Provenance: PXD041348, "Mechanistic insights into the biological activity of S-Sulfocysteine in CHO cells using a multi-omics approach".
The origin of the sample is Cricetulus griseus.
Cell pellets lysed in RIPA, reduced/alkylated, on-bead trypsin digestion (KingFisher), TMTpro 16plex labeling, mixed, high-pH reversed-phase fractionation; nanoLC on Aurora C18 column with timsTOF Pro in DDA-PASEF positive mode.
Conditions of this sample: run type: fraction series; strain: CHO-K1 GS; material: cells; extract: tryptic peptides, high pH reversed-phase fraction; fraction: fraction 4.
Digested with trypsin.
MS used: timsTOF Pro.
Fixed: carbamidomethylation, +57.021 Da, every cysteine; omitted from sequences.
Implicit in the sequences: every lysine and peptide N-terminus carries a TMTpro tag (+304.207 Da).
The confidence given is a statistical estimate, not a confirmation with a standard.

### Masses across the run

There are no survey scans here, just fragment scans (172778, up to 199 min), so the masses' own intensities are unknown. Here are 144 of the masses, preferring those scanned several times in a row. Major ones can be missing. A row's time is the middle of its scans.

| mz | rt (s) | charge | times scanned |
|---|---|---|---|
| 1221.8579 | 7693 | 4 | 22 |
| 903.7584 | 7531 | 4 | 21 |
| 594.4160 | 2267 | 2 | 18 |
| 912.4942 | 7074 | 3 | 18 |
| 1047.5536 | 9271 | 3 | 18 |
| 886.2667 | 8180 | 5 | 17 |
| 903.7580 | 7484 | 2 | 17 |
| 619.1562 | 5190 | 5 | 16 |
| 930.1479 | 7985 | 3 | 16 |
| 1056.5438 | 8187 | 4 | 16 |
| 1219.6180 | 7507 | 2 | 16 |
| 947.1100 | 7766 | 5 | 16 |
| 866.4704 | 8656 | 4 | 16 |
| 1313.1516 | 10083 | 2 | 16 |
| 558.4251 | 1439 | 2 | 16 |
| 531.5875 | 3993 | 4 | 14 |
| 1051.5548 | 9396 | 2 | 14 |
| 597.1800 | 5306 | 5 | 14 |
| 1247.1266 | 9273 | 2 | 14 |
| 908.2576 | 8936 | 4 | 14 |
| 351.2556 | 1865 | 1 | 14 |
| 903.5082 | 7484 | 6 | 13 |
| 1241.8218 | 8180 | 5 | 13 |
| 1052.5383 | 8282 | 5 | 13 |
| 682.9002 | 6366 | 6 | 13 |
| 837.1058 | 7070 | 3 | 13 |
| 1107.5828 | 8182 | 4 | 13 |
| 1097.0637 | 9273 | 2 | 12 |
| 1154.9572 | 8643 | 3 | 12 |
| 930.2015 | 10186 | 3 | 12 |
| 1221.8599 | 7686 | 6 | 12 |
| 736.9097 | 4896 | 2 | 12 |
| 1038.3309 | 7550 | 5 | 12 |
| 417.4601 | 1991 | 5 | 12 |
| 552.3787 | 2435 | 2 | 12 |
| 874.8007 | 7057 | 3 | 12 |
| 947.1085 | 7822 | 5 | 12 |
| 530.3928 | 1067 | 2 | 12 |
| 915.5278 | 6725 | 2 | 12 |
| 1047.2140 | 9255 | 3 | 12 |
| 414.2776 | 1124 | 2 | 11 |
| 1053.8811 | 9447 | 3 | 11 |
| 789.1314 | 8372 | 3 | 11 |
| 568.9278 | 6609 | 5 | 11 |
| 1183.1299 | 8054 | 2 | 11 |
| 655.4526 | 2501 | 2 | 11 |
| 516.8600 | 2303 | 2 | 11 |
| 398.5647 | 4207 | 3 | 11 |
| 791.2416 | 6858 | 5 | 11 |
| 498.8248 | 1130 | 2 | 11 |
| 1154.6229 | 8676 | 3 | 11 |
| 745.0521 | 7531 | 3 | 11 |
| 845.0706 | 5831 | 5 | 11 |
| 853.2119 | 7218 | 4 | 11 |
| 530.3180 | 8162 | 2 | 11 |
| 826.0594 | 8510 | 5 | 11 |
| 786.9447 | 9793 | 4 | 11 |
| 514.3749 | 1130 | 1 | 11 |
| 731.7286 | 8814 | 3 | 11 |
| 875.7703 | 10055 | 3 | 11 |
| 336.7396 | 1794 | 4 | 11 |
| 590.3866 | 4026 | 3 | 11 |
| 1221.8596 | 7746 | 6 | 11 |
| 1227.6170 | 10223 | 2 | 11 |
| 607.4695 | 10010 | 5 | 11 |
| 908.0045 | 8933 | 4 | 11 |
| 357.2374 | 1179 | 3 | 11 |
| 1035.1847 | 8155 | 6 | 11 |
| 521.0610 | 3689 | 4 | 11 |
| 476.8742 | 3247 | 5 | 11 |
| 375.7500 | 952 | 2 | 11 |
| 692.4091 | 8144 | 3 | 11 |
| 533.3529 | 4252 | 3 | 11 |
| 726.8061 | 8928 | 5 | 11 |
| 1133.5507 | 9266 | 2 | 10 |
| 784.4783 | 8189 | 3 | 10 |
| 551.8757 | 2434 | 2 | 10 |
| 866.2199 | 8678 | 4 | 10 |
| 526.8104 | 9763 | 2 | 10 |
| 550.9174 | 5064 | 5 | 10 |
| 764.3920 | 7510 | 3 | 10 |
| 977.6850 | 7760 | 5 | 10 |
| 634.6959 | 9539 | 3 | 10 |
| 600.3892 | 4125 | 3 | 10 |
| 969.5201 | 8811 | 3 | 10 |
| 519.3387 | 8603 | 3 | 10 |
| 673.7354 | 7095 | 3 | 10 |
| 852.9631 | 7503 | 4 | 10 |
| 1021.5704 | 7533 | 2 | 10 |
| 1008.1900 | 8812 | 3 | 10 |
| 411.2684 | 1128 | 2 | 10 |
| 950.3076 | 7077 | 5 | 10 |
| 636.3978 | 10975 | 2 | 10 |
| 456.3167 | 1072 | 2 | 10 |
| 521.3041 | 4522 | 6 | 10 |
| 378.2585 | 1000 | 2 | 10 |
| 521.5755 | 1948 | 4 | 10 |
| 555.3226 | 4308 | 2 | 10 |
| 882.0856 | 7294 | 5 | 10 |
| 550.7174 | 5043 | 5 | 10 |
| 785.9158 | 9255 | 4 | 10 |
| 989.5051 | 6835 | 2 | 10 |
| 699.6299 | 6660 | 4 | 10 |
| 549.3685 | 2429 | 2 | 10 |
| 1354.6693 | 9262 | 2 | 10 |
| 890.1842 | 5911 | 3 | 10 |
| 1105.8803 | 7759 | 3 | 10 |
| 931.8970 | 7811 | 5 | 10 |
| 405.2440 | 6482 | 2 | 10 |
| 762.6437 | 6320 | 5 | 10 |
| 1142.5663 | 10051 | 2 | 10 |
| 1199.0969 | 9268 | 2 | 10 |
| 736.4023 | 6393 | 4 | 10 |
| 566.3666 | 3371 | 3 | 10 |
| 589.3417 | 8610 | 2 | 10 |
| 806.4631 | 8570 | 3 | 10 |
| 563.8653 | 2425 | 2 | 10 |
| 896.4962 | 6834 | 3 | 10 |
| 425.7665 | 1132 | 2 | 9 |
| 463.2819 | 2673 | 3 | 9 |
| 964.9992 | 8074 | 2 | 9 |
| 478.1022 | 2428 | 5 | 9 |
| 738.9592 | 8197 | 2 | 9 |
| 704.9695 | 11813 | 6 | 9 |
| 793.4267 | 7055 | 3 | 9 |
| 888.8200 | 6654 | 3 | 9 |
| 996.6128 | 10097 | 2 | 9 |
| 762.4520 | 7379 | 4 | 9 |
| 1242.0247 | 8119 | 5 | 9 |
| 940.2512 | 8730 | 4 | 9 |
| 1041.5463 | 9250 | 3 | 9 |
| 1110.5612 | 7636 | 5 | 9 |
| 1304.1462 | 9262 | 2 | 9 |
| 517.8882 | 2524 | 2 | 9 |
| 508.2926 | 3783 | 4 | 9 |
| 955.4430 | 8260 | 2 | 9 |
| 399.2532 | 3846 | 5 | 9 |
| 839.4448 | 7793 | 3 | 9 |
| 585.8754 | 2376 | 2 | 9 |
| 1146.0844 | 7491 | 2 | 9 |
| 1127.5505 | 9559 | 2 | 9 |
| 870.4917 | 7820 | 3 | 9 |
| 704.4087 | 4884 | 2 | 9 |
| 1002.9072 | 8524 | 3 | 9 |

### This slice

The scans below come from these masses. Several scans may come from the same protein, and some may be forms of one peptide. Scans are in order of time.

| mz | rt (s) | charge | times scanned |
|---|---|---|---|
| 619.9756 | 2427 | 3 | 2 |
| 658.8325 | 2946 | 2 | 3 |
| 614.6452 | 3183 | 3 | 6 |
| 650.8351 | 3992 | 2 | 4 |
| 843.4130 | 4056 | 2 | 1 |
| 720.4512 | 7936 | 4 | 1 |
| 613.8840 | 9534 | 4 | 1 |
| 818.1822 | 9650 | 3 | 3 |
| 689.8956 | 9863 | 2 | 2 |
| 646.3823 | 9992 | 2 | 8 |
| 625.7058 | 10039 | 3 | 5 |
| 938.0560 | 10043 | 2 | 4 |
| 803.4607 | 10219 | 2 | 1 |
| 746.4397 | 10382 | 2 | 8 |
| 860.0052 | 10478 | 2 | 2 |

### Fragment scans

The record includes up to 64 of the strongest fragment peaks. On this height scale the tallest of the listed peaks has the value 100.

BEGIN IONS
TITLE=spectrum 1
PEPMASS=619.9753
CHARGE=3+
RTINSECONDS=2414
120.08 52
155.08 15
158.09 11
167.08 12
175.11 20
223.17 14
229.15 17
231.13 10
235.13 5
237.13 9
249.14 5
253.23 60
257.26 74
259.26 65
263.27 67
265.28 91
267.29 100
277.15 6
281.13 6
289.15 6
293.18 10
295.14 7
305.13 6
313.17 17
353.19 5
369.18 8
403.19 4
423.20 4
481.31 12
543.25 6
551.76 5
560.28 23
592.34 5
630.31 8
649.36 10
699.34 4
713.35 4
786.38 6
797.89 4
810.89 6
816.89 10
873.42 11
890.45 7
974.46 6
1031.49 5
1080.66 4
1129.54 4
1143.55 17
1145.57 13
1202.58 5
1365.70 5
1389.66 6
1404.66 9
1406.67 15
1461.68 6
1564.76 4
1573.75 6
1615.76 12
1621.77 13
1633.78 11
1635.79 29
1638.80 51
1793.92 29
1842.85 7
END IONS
Candidate: M(ox)FGGPGTSSRPSSNR
Reliability: very likely, 90%
From: Vimentin (Vim, G3HHR3)
Ion assignments: immonium F (120.08); y5 (560.28); y14 (1406.67); y11 (1145.57); y8-NH3 (873.42); y1-NH3 (158.09); b4-CH4SO (649.36); y13(2+) (630.31); y8 (890.45); y5-NH3 (543.25); y7-NH3 (786.38); y9-NH3 (974.46); y14-NH3 (1389.66); y10-NH3 (1031.49); b3-CH4SO (592.34); y12 (1202.58); y6-NH3 (699.34); b4 (713.35)

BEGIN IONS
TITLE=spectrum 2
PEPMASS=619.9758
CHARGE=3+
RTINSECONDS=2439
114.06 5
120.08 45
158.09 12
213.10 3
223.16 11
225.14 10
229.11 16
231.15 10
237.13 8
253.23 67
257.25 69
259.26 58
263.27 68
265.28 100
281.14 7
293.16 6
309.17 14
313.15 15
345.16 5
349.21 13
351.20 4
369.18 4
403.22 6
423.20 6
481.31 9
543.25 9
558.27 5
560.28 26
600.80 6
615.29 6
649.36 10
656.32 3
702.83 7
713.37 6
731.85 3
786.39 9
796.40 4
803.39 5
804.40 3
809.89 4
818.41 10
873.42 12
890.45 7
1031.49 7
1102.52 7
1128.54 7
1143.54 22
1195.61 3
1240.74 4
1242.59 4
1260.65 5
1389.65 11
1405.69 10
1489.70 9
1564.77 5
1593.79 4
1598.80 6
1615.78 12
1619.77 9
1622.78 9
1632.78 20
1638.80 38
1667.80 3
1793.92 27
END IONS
Same precursor as scan 1 and at about the same time. The peaks in common include scan 1's b4, y5 and y8.
Candidate: M(ox)FGGPGTSSRPSSNR
Reliability: toss-up, 60%
From: Vimentin (Vim, G3HHR3), if the peptide is right
Ion assignments: immonium F (120.08); y5 (560.28); y1-NH3 (158.09); y8-NH3 (873.42); y14-NH3 (1389.65); y7-NH3 (786.39); y5-NH3 (543.25); y11-NH3 (1128.54); y8 (890.45); y10-NH3 (1031.49); b4 (713.37); y13-NH3 (1242.59)

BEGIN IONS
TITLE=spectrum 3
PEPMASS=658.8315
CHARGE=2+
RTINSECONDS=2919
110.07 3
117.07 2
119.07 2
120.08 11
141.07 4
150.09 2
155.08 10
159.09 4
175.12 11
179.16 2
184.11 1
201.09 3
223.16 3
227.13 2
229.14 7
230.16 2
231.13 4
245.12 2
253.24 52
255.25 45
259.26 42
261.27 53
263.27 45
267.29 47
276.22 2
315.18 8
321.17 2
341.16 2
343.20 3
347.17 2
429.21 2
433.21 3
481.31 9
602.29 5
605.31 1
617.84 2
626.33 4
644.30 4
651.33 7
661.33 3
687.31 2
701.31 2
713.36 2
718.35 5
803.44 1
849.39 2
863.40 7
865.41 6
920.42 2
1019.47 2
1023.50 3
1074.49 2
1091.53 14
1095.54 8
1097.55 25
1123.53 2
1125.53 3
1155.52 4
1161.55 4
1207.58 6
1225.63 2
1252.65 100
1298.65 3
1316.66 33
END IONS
Compared with scan 1, this peptide measures about 541.26 Da lighter. Shared peaks include that scan's b4. Moved by the same mass: scan 1's y12 to 661.33 (y7 here), y14 to 865.41 (y9 here).
Candidate: M(ox)FGGPGTSSR
Reliability: likely, 80%
From: Vimentin (Vim, G3HHR3), if the peptide is right
Ion assignments: prec (1316.66); immonium F (120.08); y1 (175.12); y9 (865.41); y8 (718.35); y7-NH3 (644.30); y9(2+) (433.21); y7 (661.33); b4 (713.36); y2-NH3 (245.12); y8-NH3 (701.31); b6-CH4SO (803.44)

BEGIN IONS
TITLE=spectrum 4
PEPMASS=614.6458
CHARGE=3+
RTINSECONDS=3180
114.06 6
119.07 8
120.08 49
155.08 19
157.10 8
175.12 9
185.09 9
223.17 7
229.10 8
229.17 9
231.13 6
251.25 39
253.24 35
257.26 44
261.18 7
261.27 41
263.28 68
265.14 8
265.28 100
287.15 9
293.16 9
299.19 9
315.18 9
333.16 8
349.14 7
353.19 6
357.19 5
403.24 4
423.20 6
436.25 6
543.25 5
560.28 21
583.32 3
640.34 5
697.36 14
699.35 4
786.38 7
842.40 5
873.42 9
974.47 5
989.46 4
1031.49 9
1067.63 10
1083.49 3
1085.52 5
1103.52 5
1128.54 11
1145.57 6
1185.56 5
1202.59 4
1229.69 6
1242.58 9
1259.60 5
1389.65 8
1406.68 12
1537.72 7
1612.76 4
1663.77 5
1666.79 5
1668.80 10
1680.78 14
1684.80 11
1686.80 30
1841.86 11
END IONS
Against scan 1, the neutral mass is about 15.99 Da lighter. The peaks in common include that scan's y5, y11, y12 and y14. Moved by the same mass: scan 1's b4 to 697.36.
Candidate: MFGGPGTSSRPSSNR
Reliability: very likely, 90%
From: Vimentin (Vim, G3HHR3)
Ion assignments: immonium F (120.08); y5 (560.28); b4 (697.36); y14 (1406.68); y11-NH3 (1128.54); y8-NH3 (873.42); y1 (175.12); y13-NH3 (1242.58); y10-NH3 (1031.49); y14-NH3 (1389.65); y7-NH3 (786.38); b1 (436.25); y11 (1145.57); y13 (1259.60); y5-NH3 (543.25); y9-NH3 (974.47); y12-NH3 (1185.56); b3 (640.34); y6-NH3 (699.35); y12 (1202.59); b2 (583.32)

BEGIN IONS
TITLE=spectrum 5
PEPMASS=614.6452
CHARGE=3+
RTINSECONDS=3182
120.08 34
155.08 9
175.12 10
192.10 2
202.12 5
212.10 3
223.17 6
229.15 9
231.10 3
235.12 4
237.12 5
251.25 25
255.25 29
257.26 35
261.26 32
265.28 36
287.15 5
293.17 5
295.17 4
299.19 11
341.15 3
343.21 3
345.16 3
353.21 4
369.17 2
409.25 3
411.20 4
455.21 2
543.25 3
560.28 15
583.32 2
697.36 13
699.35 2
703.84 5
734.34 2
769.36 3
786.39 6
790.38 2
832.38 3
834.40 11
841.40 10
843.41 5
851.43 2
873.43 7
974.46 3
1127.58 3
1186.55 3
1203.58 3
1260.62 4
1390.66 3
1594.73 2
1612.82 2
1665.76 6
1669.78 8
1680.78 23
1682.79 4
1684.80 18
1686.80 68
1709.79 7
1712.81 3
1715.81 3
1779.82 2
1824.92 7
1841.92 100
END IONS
Same precursor as scan 4 and at about the same time. The peaks in common include scan 4's b2, b4, y1 and y5.
Candidate: MFGGPGTSSRPSSNR
Reliability: very likely, 90%
From: Vimentin (Vim, G3HHR3)
Ion assignments: prec (1841.92); y5 (560.28); b4 (697.36); b14(2+) (834.40); y1 (175.12); y14(2+) (703.84); y5-NH3 (543.25); y9-NH3 (974.46); b6 (851.43); y6-NH3 (699.35); b2 (583.32)

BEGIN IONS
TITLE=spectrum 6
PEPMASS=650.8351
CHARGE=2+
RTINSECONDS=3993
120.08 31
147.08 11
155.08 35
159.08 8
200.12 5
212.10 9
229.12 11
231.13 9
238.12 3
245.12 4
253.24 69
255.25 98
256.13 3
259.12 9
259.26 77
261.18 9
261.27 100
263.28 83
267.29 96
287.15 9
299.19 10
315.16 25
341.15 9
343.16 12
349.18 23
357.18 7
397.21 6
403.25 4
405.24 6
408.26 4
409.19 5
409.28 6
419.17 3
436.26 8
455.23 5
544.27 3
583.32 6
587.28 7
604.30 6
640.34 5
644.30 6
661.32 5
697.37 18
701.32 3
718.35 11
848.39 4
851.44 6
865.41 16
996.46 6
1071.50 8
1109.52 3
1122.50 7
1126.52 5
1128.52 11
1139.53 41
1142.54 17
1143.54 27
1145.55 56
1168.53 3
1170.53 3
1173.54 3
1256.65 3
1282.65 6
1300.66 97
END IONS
Compared with scan 5, this peptide measures about 541.26 Da lighter. Recurring here: that scan's b2, b4 and b6.
Candidate: MFGGPGTSSR
Reliability: very likely, 90%
From: Vimentin (Vim, G3HHR3)
Ion assignments: prec (1300.66); immonium F (120.08); y3 (349.18); b4 (697.37); y9 (865.41); y8 (718.35); b1 (436.26); y6-NH3 (587.28); y7-NH3 (644.30); b2 (583.32); b6 (851.44); y6 (604.30); y7 (661.32); b3 (640.34); y9-NH3 (848.39); y2-NH3 (245.12); a1 (408.26); y8-NH3 (701.32)

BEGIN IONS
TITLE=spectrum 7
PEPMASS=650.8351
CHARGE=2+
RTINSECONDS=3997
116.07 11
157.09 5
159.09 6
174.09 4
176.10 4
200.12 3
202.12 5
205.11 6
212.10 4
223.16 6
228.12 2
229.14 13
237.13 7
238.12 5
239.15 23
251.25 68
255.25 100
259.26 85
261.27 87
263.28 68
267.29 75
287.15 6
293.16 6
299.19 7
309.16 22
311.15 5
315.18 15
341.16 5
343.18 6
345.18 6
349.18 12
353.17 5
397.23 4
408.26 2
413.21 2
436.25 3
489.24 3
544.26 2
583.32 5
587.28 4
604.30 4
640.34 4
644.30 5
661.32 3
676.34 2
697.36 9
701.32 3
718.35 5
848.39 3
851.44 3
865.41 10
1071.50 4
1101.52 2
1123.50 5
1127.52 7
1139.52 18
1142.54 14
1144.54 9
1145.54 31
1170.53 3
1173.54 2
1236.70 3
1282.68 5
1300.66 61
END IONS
Same precursor as scan 6 and at about the same time. The peaks in common include that scan's b3, b4, b6, y3, y6, y7, y8 and y9.
Candidate: MFGGPGTSSR
Reliability: very likely, 85%
From: Vimentin (Vim, G3HHR3)
Ion assignments: prec (1300.66); y3 (349.18); y9 (865.41); b4 (697.36); y8 (718.35); b2 (583.32); y7-NH3 (644.30); y6 (604.30); b3 (640.34); y6-NH3 (587.28); y7 (661.32); y8-NH3 (701.32); b1 (436.25); y5-H2O (489.24); b6 (851.44); y9-NH3 (848.39); a1 (408.26)

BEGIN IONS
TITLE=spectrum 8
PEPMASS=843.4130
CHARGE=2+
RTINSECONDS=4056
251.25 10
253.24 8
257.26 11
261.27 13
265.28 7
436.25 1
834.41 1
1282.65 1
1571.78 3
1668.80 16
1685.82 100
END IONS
Candidate: MFGGPGTSSRPSSN
Reliability: toss-up, 60%
From: Vimentin (Vim, G3HHR3), if the peptide is right
Ion assignments: prec (1685.82); b1 (436.25); b10 (1282.65); prec-H2O(2+) (834.41)

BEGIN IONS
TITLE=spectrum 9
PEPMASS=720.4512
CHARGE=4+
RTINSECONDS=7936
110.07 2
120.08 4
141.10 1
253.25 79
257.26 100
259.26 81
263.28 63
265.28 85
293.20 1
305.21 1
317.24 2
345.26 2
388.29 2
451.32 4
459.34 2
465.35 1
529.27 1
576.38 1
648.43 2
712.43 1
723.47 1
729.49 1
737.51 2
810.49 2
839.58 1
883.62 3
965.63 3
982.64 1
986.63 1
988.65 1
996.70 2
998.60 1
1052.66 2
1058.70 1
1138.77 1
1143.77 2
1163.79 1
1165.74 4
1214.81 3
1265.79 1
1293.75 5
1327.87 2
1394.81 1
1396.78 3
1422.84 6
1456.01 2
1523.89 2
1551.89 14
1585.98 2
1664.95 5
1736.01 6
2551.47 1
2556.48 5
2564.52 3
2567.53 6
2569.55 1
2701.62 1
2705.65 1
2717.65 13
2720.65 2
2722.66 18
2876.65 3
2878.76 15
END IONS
Candidate: KVESLQEEIAFLKK
Reliability: very likely, 90%
From: Vimentin (Vim, G3HHR3)
Ion assignments: prec (2878.76); b8 (1551.89); b10 (1736.01); b7 (1422.84); b9 (1664.95); b5 (1165.74); immonium F (120.08); y1 (451.32); y5 (1214.81); b3 (965.63); y2 (883.62); b4 (1052.66); y4 (1143.77); y8 (1585.98); a8 (1523.89); y3 (996.70); intact tag (305.21)

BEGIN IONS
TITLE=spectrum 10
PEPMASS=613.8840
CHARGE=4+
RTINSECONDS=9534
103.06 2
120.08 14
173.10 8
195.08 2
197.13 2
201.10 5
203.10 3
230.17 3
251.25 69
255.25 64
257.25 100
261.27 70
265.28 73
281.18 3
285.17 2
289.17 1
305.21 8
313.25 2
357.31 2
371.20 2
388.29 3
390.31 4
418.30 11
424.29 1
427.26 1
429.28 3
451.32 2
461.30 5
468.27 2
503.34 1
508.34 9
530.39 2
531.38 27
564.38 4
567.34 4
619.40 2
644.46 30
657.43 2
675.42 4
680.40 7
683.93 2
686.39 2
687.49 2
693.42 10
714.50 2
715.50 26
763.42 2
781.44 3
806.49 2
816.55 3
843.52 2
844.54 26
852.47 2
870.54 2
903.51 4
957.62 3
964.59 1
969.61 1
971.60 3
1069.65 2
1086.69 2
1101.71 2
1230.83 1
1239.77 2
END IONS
Candidate: ILLAELEQLKGQGK
Reliability: near certain, 99%
From: Vimentin (Vim, G3HHR3)
Ion assignments: b3 (644.46); b2 (531.38); b4 (715.50); b5 (844.54); b1 (418.30); y4 (693.42); y2 (508.34); intact tag (305.21); a1 (390.31); y7-NH3(2+) (675.42); a5 (816.55); b6 (957.62); y1 (451.32); y7(2+) (683.93); b12-NH3(2+) (964.59)

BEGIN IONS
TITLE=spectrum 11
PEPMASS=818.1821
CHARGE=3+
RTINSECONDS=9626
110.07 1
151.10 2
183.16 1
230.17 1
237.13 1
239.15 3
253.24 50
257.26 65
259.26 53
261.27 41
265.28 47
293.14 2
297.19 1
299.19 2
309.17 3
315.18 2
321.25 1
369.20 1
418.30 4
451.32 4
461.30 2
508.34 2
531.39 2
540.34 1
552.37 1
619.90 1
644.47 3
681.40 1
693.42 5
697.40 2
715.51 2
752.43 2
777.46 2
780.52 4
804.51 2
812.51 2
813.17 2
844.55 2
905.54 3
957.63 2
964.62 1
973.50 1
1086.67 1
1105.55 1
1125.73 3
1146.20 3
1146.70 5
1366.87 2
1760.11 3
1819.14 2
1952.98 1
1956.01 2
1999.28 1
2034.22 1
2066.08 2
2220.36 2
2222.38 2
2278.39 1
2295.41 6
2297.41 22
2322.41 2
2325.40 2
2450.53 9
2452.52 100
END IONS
Same neutral mass as scan 10, at another charge, but 2 min later. Shared peaks include scan 10's b2, b3, b4, b5, b6, y1, y2 and y4.
Candidate: ILLAELEQLKGQGK
Reliability: very likely, 90%
From: Vimentin (Vim, G3HHR3)
Ion assignments: prec (2452.52); y4 (693.42); y1 (451.32); b1 (418.30); y5 (1125.73); b3 (644.47); b10 (1760.11); y7 (1366.87); b4 (715.51); y2 (508.34); b5 (844.55); b2 (531.39); prec-NH3(3+) (812.51); b6 (957.63); y6(2+) (619.90); b7 (1086.67)

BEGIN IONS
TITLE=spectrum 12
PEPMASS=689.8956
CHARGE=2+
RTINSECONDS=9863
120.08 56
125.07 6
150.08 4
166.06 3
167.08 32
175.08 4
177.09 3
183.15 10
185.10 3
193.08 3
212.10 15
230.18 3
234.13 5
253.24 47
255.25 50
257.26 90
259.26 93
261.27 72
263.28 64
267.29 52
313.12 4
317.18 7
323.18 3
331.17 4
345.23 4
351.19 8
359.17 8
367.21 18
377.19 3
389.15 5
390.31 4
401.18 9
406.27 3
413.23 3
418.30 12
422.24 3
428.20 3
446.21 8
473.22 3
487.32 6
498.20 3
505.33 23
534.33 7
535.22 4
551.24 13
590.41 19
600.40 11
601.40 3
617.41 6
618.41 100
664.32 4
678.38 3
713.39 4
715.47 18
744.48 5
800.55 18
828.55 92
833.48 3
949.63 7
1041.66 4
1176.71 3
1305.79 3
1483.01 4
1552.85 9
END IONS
Candidate: ISLPLPNFSS
Reliability: near certain, 98%
From: Vimentin (Vim, G3HHR3)
Ion assignments: b3 (618.41); b5 (828.55); immonium F (120.08); b2 (505.33); a3 (590.41); a5 (800.55); b4 (715.47); y5 (551.24); b1 (418.30); b3-H2O (600.40); internal PNF (359.17); b2-H2O (487.32); a1 (390.31); y6 (664.32); internal PLPN (422.24); y2 (193.08)

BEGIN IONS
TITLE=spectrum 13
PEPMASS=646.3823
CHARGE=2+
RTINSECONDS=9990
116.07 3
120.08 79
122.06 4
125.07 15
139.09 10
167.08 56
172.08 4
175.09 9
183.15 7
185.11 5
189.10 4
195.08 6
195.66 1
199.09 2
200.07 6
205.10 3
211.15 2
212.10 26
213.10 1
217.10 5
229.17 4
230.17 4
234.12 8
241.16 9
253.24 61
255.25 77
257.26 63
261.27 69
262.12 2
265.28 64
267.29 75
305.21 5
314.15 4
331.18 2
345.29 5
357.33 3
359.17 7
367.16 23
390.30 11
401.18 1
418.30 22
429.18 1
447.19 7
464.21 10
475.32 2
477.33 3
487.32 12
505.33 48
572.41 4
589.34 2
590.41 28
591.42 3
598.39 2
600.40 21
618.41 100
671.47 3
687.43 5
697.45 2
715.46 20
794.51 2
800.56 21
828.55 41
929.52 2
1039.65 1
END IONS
Relative to scan 12, the neutral mass is about 87.03 Da lighter. Recurring here: scan 12's b1, b2, b3, b4 and b5. Moved by the same mass: scan 12's y5 to 464.21 (y4 here).
Candidate: ISLPLPNFS
Reliability: near certain, 99%
From: Vimentin (Vim, G3HHR3)
Ion assignments: b3 (618.41); immonium F (120.08); b2 (505.33); b5 (828.55); y3 (367.16); b1 (418.30); b3-H2O (600.40); a5 (800.56); b4 (715.46); b2-H2O (487.32); a1 (390.30); y4 (464.21); y4-NH3 (447.19); internal PNF (359.17); intact tag (305.21); a2 (477.33); b4-H2O (697.45); b7 (1039.65)

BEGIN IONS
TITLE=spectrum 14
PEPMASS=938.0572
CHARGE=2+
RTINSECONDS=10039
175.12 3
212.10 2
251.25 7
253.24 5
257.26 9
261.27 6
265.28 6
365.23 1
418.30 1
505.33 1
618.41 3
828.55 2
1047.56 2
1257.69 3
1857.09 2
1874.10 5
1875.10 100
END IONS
Relative to scan 12, this peptide measures about 496.32 Da heavier. Recurring here: scan 12's b1, b2, b3 and b5. Shifted by that mass: scan 12's y5 to 1047.56 (y9 here).
Candidate: ISLPLPNFSSLNLR
Reliability: very likely, 90%
From: Vimentin (Vim, G3HHR3)
Ion assignments: prec (1875.10); y11 (1257.69); b3 (618.41); y1 (175.12); y9 (1047.56); b5 (828.55); b1 (418.30); b2 (505.33)

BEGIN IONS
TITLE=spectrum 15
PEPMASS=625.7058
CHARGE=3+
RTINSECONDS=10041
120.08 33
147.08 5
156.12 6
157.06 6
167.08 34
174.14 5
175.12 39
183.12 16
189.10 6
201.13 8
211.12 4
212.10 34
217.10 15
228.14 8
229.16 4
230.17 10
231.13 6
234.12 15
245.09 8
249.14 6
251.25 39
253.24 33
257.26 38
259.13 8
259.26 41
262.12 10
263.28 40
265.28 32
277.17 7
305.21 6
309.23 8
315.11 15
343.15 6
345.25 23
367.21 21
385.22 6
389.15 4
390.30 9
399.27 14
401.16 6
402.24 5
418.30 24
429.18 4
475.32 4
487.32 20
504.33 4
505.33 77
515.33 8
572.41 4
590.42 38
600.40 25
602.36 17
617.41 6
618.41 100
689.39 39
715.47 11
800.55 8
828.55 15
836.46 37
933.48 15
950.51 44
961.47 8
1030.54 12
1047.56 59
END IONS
Same neutral mass as scan 14, in a different charge state and at about the same time. The peaks in common include scan 14's b1, b2, b3, b5 and y9.
Candidate: ISLPLPNFSSLNLR
Reliability: near certain, 99%
From: Vimentin (Vim, G3HHR3)
Ion assignments: b3 (618.41); b2 (505.33); y9 (1047.56); y8 (950.51); y6 (689.39); a3 (590.42); y7 (836.46); internal PN (212.10); immonium F (120.08); b3-H2O (600.40); b1 (418.30); b2-H2O (487.32); y5 (602.36); internal NF-CO (234.12); b5 (828.55); y8-NH3 (933.48); y9-NH3 (1030.54); b4 (715.47); internal NF (262.12); a1 (390.30); y4 (515.33); a5 (800.55); internal LN (228.14); intact tag (305.21); y3-NH3 (385.22); y3 (402.24)

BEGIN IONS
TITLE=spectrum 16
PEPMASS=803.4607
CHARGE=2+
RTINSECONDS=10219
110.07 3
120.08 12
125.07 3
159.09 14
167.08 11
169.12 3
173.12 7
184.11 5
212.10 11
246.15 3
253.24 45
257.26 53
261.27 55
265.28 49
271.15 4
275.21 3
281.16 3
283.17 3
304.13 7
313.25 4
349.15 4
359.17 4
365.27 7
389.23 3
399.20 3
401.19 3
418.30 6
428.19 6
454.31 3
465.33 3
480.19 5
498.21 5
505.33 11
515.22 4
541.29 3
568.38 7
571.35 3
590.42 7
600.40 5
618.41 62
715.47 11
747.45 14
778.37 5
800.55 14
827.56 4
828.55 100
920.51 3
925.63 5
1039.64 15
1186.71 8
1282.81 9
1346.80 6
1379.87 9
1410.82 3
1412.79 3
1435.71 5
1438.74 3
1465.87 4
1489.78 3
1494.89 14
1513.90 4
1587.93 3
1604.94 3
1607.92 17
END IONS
Relative to scan 12, the neutral mass is about 227.13 Da heavier. The peaks in common include scan 12's b1, b2, b3, b4 and b5. Shifted by that mass: scan 12's y5 to 778.37 (y7 here).
Candidate: ISLPLPNFSSLN
Reliability: near certain, 99%
From: Vimentin (Vim, G3HHR3)
Ion assignments: b5 (828.55); b3 (618.41); b7 (1039.64); a5 (800.55); immonium F (120.08); b4 (715.47); b2 (505.33); b8 (1186.71); a3 (590.42); b1 (418.30); b3-H2O (600.40); y7 (778.37); internal PNF (359.17); y2 (246.15)

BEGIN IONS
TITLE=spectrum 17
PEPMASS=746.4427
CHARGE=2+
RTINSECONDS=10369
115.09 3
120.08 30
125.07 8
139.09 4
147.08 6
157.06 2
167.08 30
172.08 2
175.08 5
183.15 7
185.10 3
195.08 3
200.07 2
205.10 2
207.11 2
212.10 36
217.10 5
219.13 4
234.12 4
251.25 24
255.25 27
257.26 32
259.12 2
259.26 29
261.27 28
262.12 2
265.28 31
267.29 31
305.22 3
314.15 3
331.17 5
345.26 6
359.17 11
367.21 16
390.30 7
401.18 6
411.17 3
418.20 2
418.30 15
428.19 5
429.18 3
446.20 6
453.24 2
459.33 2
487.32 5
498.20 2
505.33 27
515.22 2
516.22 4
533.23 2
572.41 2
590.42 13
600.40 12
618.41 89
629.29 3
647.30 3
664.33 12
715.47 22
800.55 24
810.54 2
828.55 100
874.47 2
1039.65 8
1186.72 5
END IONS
Against scan 12, the neutral mass is about 113.09 Da heavier. The peaks in common include that scan's b1, b2, b3, b4 and b5. Shifted by that mass: that scan's y5 to 664.33 (y6 here).
Candidate: ISLPLPNFSSL
Reliability: near certain, 99%
From: Vimentin (Vim, G3HHR3)
Ion assignments: b5 (828.55); b3 (618.41); internal PN (212.10); immonium F (120.08); b2 (505.33); a5 (800.55); b4 (715.47); b1 (418.30); a3 (590.42); b3-H2O (600.40); y6 (664.33); internal PNF (359.17); b7 (1039.65); a1 (390.30); internal PNFS (446.20); b8 (1186.72); b2-H2O (487.32); internal NF-CO (234.12); y2 (219.13); y6-NH3 (647.30); intact tag (305.22); b5-H2O (810.54); internal PNFSS (533.23); y8 (874.47); internal NF (262.12); y4 (453.24)

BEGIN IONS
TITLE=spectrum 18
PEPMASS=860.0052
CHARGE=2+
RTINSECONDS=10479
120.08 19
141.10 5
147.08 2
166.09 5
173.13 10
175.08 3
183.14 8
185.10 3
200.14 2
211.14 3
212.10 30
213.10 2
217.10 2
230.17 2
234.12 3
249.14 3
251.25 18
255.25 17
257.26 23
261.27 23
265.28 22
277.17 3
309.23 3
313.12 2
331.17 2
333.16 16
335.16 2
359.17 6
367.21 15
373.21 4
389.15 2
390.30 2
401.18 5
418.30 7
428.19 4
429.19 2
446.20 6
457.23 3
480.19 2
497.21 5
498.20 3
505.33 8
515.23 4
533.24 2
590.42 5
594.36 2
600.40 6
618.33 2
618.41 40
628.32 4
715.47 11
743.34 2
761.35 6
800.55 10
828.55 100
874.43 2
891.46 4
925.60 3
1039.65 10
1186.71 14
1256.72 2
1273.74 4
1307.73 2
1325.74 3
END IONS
Relative to scan 16, the neutral mass is about 113.09 Da heavier. The peaks in common include scan 16's b1, b2, b3, b4, b5, b7 and b8. Shifted by that mass: scan 16's y7 to 891.46 (y8 here).
Candidate: ISLPLPNFSSLNL
Reliability: near certain, 99%
From: Vimentin (Vim, G3HHR3)
Ion assignments: b5 (828.55); b3 (618.41); internal PN (212.10); immonium F (120.08); b8 (1186.71); b4 (715.47); a5 (800.55); b7 (1039.65); b2 (505.33); b1 (418.30); internal PNF (359.17); internal PNFS (446.20); b3-H2O (600.40); a3 (590.42); y8 (891.46); b9 (1273.74); b6 (925.60); y8-NH3 (874.43); b9-NH3 (1256.72); internal PNFSS (533.24); a1 (390.30)

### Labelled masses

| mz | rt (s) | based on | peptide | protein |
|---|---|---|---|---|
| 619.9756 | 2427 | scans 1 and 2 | M(ox)FGGPGTSSRPSSNR | Vim |
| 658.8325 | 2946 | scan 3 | M(ox)FGGPGTSSR (uncertain) | Vim, if the peptide is right |
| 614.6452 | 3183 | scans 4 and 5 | MFGGPGTSSRPSSNR | Vim |
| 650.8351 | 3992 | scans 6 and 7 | MFGGPGTSSR | Vim |
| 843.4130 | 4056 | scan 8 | MFGGPGTSSRPSSN (uncertain) | Vim, if the peptide is right |
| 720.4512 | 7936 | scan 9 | KVESLQEEIAFLKK | Vim |
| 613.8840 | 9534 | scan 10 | ILLAELEQLKGQGK | Vim |
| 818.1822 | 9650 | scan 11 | ILLAELEQLKGQGK | Vim |
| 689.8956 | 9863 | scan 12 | ISLPLPNFSS | Vim |
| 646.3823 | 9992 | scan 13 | ISLPLPNFS | Vim |
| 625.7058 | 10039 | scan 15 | ISLPLPNFSSLNLR | Vim |
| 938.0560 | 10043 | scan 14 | ISLPLPNFSSLNLR | Vim |
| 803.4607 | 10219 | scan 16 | ISLPLPNFSSLN | Vim |
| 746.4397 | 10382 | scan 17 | ISLPLPNFSSL | Vim |
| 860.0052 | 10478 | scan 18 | ISLPLPNFSSLNL | Vim |

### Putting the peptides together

- Scans 1, 4, 5, 6, 7, 9, 10, 11, 12, 13, 14, 15, 16, 17 and 18: 10 peptides of Vimentin (Vim, G3HHR3). These scans cover residues 14-28, 130-143, 223-236 and 411-424 of its 466 residues. Scans 2, 3 and 8 may belong here too.